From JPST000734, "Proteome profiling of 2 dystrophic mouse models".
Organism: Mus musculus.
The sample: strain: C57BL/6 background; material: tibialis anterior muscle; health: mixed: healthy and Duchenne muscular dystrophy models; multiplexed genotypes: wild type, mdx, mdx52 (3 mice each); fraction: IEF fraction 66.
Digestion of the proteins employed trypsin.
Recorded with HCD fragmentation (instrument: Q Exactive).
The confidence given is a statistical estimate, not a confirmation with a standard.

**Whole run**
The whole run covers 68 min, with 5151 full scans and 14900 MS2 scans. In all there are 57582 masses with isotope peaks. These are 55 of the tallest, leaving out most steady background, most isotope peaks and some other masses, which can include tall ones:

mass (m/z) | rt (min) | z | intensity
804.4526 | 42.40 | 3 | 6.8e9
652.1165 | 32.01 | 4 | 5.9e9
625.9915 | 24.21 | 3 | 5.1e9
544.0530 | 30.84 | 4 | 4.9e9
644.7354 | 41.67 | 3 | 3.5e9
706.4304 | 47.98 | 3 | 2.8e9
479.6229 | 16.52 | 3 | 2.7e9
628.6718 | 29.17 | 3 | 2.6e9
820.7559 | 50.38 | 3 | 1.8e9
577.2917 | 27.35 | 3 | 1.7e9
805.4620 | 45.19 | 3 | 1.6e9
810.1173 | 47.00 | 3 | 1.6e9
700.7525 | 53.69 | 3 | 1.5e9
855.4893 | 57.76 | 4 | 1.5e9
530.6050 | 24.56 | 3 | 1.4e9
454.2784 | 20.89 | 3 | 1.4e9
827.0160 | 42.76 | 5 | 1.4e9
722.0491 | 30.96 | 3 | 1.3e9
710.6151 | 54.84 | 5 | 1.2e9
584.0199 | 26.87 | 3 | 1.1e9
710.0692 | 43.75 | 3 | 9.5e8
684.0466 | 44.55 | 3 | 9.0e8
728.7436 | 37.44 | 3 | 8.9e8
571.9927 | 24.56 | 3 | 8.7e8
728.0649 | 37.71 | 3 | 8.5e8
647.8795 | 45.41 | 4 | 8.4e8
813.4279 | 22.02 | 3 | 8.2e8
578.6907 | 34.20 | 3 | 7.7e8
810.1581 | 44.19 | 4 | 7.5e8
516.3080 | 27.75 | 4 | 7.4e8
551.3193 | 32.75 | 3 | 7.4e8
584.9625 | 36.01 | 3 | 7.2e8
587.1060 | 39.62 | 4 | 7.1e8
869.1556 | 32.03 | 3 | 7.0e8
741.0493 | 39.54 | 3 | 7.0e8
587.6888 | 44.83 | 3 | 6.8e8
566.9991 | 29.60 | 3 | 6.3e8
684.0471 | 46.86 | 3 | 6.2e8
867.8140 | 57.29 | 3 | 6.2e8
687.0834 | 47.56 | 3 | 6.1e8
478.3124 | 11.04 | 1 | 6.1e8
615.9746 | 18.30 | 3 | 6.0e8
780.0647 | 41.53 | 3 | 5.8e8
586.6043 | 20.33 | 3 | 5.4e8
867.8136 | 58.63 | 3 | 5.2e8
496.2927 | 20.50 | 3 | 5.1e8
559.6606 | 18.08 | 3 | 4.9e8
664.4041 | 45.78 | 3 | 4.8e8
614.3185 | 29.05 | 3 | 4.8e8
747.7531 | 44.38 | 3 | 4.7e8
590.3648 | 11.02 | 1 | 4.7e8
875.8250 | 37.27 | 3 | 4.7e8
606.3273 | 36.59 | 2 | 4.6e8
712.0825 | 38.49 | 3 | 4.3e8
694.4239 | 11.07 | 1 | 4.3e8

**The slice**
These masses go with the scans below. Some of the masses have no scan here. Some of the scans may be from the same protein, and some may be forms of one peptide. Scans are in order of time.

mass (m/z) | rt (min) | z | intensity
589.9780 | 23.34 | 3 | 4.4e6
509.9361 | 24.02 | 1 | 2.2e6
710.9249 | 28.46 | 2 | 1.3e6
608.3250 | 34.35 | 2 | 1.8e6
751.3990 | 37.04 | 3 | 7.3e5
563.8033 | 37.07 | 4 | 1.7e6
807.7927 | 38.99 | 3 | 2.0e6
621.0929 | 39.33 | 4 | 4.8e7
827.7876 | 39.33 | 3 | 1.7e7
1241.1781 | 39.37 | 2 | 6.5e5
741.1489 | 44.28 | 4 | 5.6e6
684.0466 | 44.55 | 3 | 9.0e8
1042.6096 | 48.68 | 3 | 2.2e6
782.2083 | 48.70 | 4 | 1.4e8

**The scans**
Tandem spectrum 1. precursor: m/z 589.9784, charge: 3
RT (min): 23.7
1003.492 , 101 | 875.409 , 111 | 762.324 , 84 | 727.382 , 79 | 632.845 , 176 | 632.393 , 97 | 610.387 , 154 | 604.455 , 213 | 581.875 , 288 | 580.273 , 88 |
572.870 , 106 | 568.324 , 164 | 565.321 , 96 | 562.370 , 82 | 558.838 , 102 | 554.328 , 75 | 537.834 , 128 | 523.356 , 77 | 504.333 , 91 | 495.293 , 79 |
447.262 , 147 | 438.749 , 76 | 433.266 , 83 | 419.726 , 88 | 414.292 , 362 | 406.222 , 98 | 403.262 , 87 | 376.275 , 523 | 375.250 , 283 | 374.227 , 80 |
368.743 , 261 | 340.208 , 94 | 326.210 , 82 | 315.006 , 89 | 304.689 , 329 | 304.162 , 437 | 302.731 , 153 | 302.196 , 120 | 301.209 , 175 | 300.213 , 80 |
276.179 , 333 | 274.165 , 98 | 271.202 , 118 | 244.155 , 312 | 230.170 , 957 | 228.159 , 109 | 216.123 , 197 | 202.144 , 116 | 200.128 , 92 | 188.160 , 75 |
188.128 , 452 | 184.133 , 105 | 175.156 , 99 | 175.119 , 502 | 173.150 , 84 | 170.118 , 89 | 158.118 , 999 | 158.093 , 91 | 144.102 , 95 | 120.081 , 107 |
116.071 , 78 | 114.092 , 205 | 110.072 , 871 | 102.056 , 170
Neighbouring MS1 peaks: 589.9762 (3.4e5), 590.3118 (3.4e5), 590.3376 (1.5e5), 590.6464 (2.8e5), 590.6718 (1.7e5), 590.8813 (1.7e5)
Explained peaks: y1 175.119 | y2 304.162 | y6 762.324 | y7 875.409 | b5++ 447.262 | b7++ 568.324 | b8++ 632.845 | y1-NH3 158.093 | b3-NH3 610.387 | b4-NH3++ 374.227 | b5-NH3++ 438.749 | b6-NH3++ 495.293 | immonium E 102.056 | immonium H 110.072 | tag ion 230.170
Leading candidate: (tmt)-R(me)VQHELEEAEER
Reliability: 0.65
Close rivals: (tmt)-RVQHE(me)LEEAEER (0.25)
These differ only in where the modification sits.
Source protein: a variant or close relative of Myosin-4 (Myh4, Q5SX39)

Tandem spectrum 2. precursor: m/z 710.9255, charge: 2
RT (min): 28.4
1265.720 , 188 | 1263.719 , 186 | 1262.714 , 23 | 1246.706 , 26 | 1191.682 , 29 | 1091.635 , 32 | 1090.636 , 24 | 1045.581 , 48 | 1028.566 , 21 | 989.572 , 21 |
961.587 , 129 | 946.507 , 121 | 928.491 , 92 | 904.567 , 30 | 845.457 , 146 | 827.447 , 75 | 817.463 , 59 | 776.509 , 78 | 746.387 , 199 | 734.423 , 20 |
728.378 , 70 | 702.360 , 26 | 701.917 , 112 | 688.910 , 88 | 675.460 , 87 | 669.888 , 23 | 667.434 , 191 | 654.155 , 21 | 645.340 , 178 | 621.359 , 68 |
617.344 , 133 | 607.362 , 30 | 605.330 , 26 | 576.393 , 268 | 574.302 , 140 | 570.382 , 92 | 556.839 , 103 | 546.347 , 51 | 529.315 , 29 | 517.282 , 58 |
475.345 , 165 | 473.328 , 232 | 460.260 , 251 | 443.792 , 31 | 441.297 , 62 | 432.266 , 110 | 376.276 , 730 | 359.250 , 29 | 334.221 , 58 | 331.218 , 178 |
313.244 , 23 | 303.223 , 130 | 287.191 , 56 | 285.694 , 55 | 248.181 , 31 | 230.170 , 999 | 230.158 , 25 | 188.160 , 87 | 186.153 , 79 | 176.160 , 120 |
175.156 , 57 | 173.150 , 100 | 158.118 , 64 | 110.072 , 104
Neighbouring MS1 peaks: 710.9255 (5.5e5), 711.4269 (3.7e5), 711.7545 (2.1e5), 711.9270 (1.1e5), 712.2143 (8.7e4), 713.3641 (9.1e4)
Explained peaks: y1 376.276 | y2 475.345 | y3 576.393 | y4 675.460 | y5 776.509 | y7 904.567 | y8 961.587 | y9 1090.636 | b1 331.218 | b2 460.260 | b3 517.282 | b4 574.302 | b5 645.340 | b6 746.387 | b7 845.457 | b8 946.507 | b9 1045.581 | y1-NH3 359.250 | b6-H2O 728.378 | b7-H2O 827.447 | b8-H2O 928.491 | a1 303.223 | a2 432.266 | a5 617.344 | a7 817.463 | precursor-H2O++ 701.917 | tag ion 230.170
Leading candidate: (tmt)-TEGGATVTVK(tmt)
Reliability: 0.99
Source protein: Myosin-4 (Myh4, Q5SX39)

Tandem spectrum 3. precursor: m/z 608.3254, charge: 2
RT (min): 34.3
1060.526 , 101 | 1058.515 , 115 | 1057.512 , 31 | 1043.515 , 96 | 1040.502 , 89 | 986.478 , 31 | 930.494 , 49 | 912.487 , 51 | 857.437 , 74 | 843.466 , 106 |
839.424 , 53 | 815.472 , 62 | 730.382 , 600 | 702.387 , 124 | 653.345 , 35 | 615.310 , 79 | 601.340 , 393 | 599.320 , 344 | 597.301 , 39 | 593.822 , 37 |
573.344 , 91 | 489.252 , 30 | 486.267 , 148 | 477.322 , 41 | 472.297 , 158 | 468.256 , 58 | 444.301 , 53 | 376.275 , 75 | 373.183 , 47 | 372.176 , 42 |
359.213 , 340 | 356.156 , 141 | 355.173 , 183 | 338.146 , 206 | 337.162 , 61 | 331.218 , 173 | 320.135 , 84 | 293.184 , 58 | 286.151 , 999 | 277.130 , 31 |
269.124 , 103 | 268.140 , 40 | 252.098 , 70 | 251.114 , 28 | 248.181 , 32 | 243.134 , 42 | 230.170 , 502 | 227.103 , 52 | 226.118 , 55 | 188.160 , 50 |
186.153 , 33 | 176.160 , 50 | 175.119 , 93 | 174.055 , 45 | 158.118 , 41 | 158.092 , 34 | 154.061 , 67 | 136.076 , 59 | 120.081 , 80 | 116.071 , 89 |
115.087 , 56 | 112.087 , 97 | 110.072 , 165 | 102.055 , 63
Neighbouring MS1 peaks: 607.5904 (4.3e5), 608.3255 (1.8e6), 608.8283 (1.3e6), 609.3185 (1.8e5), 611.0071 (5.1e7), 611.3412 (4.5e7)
Explained peaks: y1 175.119 | y2 286.151 | y3 373.183 | y4 486.267 | y5 615.310 | y7 857.437 | b1 359.213 | b2 472.297 | b3 601.340 | b4 730.382 | b5 843.466 | b6 930.494 | y1-NH3 158.092 | y2-H2O 268.140 | y2-NH3 269.124 | y3-H2O 355.173 | y3-NH3 356.156 | y4-H2O 468.256 | y5-H2O 597.301 | y7-H2O 839.424 | b6-H2O 912.487 | a1 331.218 | a2 444.301 | a3 573.344 | a4 702.387 | a5 815.472 | precursor-H2O++ 599.320 | internal-LE 243.134 | internal-LEE 372.176 | immonium E 102.055 | immonium R-NH3 112.087 | tag ion 230.170
Leading candidate: (tmt)-ELEEISE(-h2o)R
Reliability: 0.45
Close rivals: (tmt)-ELEELSE(-h2o)R (0.45)
I/L variants: identical fragment masses.
Source protein: Myosin-4 (Myh4, Q5SX39) (or a close relative)

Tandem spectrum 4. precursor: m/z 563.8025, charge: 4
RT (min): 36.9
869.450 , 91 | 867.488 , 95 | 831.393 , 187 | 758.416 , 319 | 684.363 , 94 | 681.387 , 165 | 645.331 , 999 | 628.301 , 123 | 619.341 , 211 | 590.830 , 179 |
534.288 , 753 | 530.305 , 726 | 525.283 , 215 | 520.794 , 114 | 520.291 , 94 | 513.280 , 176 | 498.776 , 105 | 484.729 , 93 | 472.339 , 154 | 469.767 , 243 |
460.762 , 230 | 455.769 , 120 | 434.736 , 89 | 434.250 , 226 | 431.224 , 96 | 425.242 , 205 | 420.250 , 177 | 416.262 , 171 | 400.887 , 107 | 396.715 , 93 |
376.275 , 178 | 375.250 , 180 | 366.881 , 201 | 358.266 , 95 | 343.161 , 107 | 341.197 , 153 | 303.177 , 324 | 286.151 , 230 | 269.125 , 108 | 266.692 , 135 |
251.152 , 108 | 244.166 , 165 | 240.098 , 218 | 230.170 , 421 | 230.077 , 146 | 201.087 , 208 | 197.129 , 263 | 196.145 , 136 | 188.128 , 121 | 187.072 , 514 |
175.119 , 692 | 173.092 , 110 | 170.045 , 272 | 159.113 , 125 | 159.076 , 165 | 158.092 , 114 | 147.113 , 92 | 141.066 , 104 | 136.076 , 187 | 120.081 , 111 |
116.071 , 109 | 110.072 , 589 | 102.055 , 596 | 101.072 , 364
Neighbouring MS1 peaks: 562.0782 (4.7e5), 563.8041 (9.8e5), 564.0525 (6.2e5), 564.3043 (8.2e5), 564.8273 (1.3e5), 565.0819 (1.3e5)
Explained peaks: y1 175.119 | y2 303.177 | y3 416.262 | y4 530.305 | y5 645.331 | y6 758.416 | b1 358.266 | b4 681.387 | b4++ 341.197 | b6 867.488 | b6++ 434.250 | b7++ 469.767 | b8++ 534.288 | b9++ 590.830 | b10++ 619.341 | y1-NH3 158.092 | y2-NH3 286.151 | y4-NH3 513.280 | y5-NH3 628.301 | y7-NH3 869.450 | y7-H2O++ 434.736 | b6-H2O++ 425.242 | b7-H2O++ 460.762 | b8-H2O++ 525.283 | internal-AD-CO 159.076 | internal-AE-CO 173.092 | internal-AD 187.072 | internal-AE 201.087 | internal-DN 230.077 | internal-IDN 343.161 | immonium Q 101.072 | immonium E 102.055 | immonium H 110.072 | tag ion 230.170
Leading candidate: (tmt)-KHADSVAELGEQIDNLQR
Reliability: 0.90
Close rivals: K(tmt)HADSVAELGEQIDNLQR (0.10)
These differ only in where the modification sits.
Source protein: Myosin-4 (Myh4, Q5SX39) (or a close relative)

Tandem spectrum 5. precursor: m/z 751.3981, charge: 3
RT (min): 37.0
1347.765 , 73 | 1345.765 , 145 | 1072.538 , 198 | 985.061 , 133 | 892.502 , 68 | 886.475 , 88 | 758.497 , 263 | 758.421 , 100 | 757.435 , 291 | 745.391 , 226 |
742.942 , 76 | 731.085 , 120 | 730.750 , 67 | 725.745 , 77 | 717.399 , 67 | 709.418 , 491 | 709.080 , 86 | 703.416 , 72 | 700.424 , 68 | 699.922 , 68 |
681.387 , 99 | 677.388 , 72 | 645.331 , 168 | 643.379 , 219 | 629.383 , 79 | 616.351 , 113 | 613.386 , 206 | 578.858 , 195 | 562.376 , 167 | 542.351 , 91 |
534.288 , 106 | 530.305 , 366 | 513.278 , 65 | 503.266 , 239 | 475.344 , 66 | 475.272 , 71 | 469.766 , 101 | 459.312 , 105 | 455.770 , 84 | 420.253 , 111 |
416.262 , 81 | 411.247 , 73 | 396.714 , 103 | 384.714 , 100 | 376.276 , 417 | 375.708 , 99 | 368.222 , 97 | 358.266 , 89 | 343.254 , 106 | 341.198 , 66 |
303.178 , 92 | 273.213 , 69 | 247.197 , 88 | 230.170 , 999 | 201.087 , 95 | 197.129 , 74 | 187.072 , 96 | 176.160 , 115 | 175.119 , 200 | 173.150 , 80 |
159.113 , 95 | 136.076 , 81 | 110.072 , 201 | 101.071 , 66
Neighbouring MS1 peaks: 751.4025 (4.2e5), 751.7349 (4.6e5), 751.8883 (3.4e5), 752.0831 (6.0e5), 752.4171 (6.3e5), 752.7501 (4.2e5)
Same neutral mass as scan 4, at another charge and at about the same time. Recurring here: that scan's b7++, b8++, y1, y2, y3, y4, y5 and y6.
Explained peaks: y1 175.119 | y2 303.178 | y3 416.262 | y4 530.305 | y5 645.331 | y6 758.421 | y7 886.475 | y9 1072.538 | b1 358.266 | b4 681.387 | b4++ 341.198 | b5++ 384.714 | b7++ 469.766 | b8++ 534.288 | y4-NH3 513.278 | b5-H2O++ 375.708 | precursor-H2O+++ 745.391 | immonium Q 101.071 | immonium H 110.072 | tag ion 230.170
Leading candidate: (tmt)-KHADSVAELGEQIDNLQR
Reliability: 0.95
Source protein: Myosin-4 (Myh4, Q5SX39) (or a close relative)

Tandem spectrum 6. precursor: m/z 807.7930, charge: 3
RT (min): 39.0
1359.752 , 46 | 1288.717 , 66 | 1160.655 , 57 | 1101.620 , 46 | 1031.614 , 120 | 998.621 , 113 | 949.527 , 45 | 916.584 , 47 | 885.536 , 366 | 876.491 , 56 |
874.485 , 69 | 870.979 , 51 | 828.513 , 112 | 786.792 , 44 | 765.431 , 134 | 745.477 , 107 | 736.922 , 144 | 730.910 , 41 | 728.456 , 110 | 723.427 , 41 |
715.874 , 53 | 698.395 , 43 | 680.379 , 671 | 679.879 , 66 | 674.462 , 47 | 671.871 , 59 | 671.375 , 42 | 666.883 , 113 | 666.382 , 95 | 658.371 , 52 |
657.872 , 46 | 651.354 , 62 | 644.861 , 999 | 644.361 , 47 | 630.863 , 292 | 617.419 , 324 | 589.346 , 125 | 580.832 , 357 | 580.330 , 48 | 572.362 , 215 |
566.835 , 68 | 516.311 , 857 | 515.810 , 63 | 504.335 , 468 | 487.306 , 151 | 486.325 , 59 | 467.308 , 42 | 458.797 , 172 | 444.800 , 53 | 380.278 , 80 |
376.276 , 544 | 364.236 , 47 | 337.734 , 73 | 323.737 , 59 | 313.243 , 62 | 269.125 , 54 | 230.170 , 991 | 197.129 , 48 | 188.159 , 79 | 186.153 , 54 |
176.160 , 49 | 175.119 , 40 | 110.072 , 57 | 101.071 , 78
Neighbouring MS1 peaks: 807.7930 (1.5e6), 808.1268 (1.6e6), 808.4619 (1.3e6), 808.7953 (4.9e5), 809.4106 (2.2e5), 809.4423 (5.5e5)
Explained peaks: y1 376.276 | y2 504.335 | y3 617.419 | y4 745.477 | y6 949.527 | b2 674.462 | b2++ 337.734 | b4 916.584 | b4++ 458.797 | b5 1031.614 | b5++ 516.311 | b6 1160.655 | b6++ 580.832 | b7 1288.717 | b7++ 644.861 | b8 1359.752 | b8++ 680.379 | b9++ 736.922 | b10++ 765.431 | y2-H2O 486.325 | y2-NH3 487.306 | y4-NH3 728.456 | y5-CH4SO 828.513 | y6-CH4SO 885.536 | y7-CH4SO 998.621 | b8-H2O++ 671.375 | b8-NH3++ 671.871 | immonium Q 101.071 | tag ion 230.170
Leading candidate: (tmt)-SK(tmt)IEDEQALGM(ox)QLQK(tmt)
Reliability: 0.99
Source protein: Myosin-4 (Myh4, Q5SX39) (or a close relative)

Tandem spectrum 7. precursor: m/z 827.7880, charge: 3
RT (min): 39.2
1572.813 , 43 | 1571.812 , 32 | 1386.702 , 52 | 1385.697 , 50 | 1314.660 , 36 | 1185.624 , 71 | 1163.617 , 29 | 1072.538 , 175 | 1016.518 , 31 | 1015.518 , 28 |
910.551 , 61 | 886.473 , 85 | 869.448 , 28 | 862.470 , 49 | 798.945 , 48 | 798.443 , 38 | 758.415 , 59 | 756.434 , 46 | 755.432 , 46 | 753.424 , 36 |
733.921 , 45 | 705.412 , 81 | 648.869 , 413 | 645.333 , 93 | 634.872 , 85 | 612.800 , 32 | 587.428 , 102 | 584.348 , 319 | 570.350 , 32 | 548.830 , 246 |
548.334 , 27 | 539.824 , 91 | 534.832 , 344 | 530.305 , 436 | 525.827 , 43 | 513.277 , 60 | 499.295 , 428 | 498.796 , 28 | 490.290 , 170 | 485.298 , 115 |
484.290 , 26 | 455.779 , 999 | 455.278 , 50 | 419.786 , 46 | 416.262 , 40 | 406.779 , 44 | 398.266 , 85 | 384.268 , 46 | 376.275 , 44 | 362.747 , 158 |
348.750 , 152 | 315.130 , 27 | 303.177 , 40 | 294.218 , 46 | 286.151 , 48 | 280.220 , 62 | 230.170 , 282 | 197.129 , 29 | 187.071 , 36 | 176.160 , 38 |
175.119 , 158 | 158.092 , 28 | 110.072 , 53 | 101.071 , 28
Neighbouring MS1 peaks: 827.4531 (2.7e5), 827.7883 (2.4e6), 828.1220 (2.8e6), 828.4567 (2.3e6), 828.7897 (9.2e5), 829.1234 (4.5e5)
Compared with scan 4, the neutral mass is about 229.16 Da heavier. The peaks in common include scan 4's y1, y2, y3, y4, y5 and y6. Moved by the same mass, divided by the ion's charge: scan 4's b1 to 587.428, b4 to 910.551, b4++ to 455.779, b6++ to 548.830, b7++ to 584.348.
Explained peaks: y1 175.119 | y2 303.177 | y3 416.262 | y4 530.305 | y5 645.333 | y6 758.415 | y7 886.473 | y8 1015.518 | y9 1072.538 | y10 1185.624 | y11 1314.660 | y12 1385.697 | y14 1571.812 | b1 587.428 | b1++ 294.218 | b2++ 362.747 | b3++ 398.266 | b4 910.551 | b4++ 455.779 | b5++ 499.295 | b6++ 548.830 | b7++ 584.348 | b8++ 648.869 | b9++ 705.412 | b10++ 733.921 | b11++ 798.443 | b12++ 862.470 | y1-NH3 158.092 | y2-NH3 286.151 | y4-NH3 513.277 | y7-NH3 869.448 | b5-H2O++ 490.290 | b6-H2O++ 539.824 | internal-AD 187.071 | internal-GEQ 315.130 | immonium Q 101.071 | immonium H 110.072 | tag ion 230.170 | b11++ 13C 798.945 | y8 13C 1016.518 | y12 13C 1386.702 | y14 13C 1572.813
Leading candidate: (tmt)-K(tmt)HADSVAELGEQIDNLQR
Reliability: 0.99
Source protein: Myosin-4 (Myh4, Q5SX39) (or a close relative)

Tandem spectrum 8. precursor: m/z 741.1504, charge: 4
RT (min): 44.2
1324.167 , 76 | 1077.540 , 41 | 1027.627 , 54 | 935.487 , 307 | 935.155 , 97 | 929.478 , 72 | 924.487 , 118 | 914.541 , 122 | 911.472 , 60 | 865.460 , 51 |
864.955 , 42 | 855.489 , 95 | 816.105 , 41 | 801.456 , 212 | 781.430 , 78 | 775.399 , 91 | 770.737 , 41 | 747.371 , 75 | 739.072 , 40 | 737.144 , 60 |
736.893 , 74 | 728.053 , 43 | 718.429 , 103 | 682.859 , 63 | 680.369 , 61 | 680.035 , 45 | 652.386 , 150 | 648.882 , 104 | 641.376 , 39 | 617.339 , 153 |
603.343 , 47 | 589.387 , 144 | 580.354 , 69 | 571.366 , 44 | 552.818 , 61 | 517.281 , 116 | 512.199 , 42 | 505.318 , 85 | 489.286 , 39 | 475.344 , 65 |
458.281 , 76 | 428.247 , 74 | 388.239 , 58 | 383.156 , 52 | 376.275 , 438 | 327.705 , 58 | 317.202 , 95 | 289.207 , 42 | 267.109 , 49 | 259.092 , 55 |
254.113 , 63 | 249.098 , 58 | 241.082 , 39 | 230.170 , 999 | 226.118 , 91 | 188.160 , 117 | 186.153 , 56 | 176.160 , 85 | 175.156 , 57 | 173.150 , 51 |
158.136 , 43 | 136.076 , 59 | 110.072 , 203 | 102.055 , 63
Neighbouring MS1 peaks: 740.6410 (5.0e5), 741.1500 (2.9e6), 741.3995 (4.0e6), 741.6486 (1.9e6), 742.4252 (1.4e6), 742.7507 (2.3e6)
Explained peaks: nothing assigned
Leading candidate: unassigned

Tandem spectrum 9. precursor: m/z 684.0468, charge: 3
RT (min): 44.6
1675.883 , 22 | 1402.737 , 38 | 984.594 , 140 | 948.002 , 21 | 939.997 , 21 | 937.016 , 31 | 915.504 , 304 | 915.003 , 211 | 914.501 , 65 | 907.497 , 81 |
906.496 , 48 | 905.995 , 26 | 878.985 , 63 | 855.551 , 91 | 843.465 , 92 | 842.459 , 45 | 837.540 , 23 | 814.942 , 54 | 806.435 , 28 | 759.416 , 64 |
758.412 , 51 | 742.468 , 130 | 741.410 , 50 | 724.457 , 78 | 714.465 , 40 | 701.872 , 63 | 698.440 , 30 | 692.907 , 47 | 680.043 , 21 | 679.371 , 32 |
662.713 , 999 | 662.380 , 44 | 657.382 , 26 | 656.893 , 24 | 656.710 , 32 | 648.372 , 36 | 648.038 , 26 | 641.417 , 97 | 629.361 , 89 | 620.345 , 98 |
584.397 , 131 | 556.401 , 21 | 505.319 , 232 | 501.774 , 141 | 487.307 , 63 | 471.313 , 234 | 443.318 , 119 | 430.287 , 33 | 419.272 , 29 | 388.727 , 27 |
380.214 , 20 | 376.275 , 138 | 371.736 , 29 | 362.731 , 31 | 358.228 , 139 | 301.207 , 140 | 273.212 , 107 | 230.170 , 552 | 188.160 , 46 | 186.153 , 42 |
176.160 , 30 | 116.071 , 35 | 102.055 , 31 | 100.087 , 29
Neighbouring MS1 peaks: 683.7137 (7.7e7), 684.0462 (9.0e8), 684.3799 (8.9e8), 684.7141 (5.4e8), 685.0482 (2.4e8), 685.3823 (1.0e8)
Explained peaks: y1 376.275 | y2 505.319 | y3 620.345 | y4++ 388.727 | b1 301.207 | b2 358.228 | b3 471.313 | b4 584.397 | b5 641.417 | b6 742.468 | b7 855.551 | b8 984.594 | y2-H2O 487.307 | y4-NH3 759.416 | y4-NH3++ 380.214 | y10-CH4SO 1402.737 | y12-NH3 1675.883 | b6-H2O 724.457 | b7-H2O 837.540 | a1 273.212 | a3 443.318 | a4 556.401 | precursor-CH4SO+++ 662.713 | immonium E 102.055 | tag ion 230.170
Leading candidate: (tmt)-AGLLGTLEE(me)M(ox)RDEK(tmt)
Reliability: 0.80
Close rivals: (tmt)-AGLLGTLE(me)EM(ox)RDEK(tmt) (0.05)
These differ only in where the modification sits.
Source protein: Myosin-4 (Myh4, Q5SX39)

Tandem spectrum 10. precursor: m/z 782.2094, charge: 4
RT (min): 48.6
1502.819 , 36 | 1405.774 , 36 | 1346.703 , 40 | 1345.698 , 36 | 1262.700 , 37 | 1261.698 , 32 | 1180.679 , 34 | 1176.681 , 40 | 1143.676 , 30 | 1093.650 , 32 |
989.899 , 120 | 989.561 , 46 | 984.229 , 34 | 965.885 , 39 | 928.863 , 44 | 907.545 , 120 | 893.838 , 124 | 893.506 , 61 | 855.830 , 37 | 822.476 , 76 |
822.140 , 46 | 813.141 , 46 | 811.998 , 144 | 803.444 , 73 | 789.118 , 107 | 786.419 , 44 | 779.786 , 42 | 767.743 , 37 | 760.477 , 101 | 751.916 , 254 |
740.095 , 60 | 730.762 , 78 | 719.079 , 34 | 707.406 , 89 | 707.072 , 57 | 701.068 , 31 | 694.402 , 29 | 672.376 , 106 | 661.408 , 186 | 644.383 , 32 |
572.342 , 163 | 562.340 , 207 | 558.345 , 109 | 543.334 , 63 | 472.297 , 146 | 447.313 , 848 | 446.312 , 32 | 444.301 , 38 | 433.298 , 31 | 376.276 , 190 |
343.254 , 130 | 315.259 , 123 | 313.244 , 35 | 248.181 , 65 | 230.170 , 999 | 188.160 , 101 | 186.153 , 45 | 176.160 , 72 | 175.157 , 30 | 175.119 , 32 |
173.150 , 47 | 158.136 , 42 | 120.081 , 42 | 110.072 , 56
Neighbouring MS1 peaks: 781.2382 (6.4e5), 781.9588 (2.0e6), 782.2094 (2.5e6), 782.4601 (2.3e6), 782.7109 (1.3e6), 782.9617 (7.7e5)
Explained peaks: y1 376.276 | y2 447.313 | y3 562.340 | y4 661.408 | y5 760.477 | y6 907.545 | y8 1093.650 | y9 1180.679 | b1 343.254 | b2 472.297 | b3 543.334 | b13+++ 707.406 | b16+++ 822.476 | b18+++ 893.838 | y4-NH3 644.383 | a1 315.259 | a2 444.301 | immonium F 120.081 | tag ion 230.170
Leading candidate: (tmt)-IEAQNK(tmt)P(ox)FDAK(tmt)SSVFVVDAK(tmt)
Reliability: 0.70
Source protein: Myosin-4 (Myh4, Q5SX39) (or a close relative), if the peptide is right

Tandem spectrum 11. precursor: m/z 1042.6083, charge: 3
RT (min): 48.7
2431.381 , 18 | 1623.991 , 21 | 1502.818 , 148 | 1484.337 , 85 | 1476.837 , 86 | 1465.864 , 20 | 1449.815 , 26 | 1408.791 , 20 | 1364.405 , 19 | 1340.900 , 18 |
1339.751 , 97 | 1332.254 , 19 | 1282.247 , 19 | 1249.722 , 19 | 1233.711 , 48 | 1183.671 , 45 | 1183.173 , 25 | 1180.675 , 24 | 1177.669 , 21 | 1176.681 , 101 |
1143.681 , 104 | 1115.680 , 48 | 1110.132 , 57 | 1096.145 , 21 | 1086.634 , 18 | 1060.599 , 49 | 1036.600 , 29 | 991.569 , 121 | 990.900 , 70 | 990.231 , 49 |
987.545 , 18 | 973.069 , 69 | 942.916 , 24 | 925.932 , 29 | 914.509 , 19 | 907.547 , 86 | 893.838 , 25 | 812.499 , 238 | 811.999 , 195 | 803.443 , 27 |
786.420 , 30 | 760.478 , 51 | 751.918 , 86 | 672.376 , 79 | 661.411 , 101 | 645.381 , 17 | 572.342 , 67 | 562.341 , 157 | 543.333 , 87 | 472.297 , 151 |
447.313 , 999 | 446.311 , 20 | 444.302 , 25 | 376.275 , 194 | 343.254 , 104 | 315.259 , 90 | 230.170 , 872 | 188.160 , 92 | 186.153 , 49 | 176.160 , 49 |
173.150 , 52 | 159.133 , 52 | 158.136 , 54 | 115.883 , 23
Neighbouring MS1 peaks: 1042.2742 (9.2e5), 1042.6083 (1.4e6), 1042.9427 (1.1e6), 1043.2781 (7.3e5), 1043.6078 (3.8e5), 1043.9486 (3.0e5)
Explained peaks: y1 376.275 | y2 447.313 | y3 562.341 | y4 661.411 | y5 760.478 | y6 907.547 | y9 1180.675 | b1 343.254 | b2 472.297 | b3 543.333 | b13++ 1060.599 | b14++ 1110.132 | b15++ 1183.671 | b10-NH3++ 786.420 | a1 315.259 | a2 444.302 | precursor-H2O+++ 1036.600 | tag ion 230.170
Leading candidate: (tmt)-IEAQNK(tmt)P(ox)FDAK(tmt)SSVFVVDAK(tmt)
Reliability: 0.70
Source protein: Myosin-4 (Myh4, Q5SX39) (or a close relative), if the peptide is right

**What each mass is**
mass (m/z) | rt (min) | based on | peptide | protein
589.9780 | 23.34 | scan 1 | (tmt)-R(me)VQHELEEAEER (site uncertain) | a variant or close relative of Myh4
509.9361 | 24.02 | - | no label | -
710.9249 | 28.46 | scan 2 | (tmt)-TEGGATVTVK(tmt) | Myh4
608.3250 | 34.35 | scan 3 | (tmt)-ELEEISE(-h2o)R (I or L uncertain) | Myh4 (or a close relative)
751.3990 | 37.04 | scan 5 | (tmt)-KHADSVAELGEQIDNLQR | Myh4 (or a close relative)
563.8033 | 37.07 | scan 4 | (tmt)-KHADSVAELGEQIDNLQR (site uncertain) | Myh4 (or a close relative)
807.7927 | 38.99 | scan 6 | (tmt)-SK(tmt)IEDEQALGM(ox)QLQK(tmt) | Myh4 (or a close relative)
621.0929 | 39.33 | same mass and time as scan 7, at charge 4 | (tmt)-K(tmt)HADSVAELGEQIDNLQR | Myh4 (or a close relative)
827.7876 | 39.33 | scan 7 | (tmt)-K(tmt)HADSVAELGEQIDNLQR | Myh4 (or a close relative)
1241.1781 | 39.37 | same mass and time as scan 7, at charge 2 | (tmt)-K(tmt)HADSVAELGEQIDNLQR | Myh4 (or a close relative)
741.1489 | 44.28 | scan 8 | no label | -
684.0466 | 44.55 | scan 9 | (tmt)-AGLLGTLEE(me)M(ox)RDEK(tmt) (site uncertain) | Myh4
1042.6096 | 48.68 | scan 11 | (tmt)-IEAQNK(tmt)P(ox)FDAK(tmt)SSVFVVDAK(tmt) (uncertain) | Myh4 (or a close relative), if the peptide is right
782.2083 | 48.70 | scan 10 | (tmt)-IEAQNK(tmt)P(ox)FDAK(tmt)SSVFVVDAK(tmt) (uncertain) | Myh4 (or a close relative), if the peptide is right

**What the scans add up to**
- Scans 1, 2, 3, 4, 5, 6, 7 and 9: 6 peptides of Myosin-4 (Myh4, Q5SX39) or of its close relatives. Scans 10 and 11 may belong here too.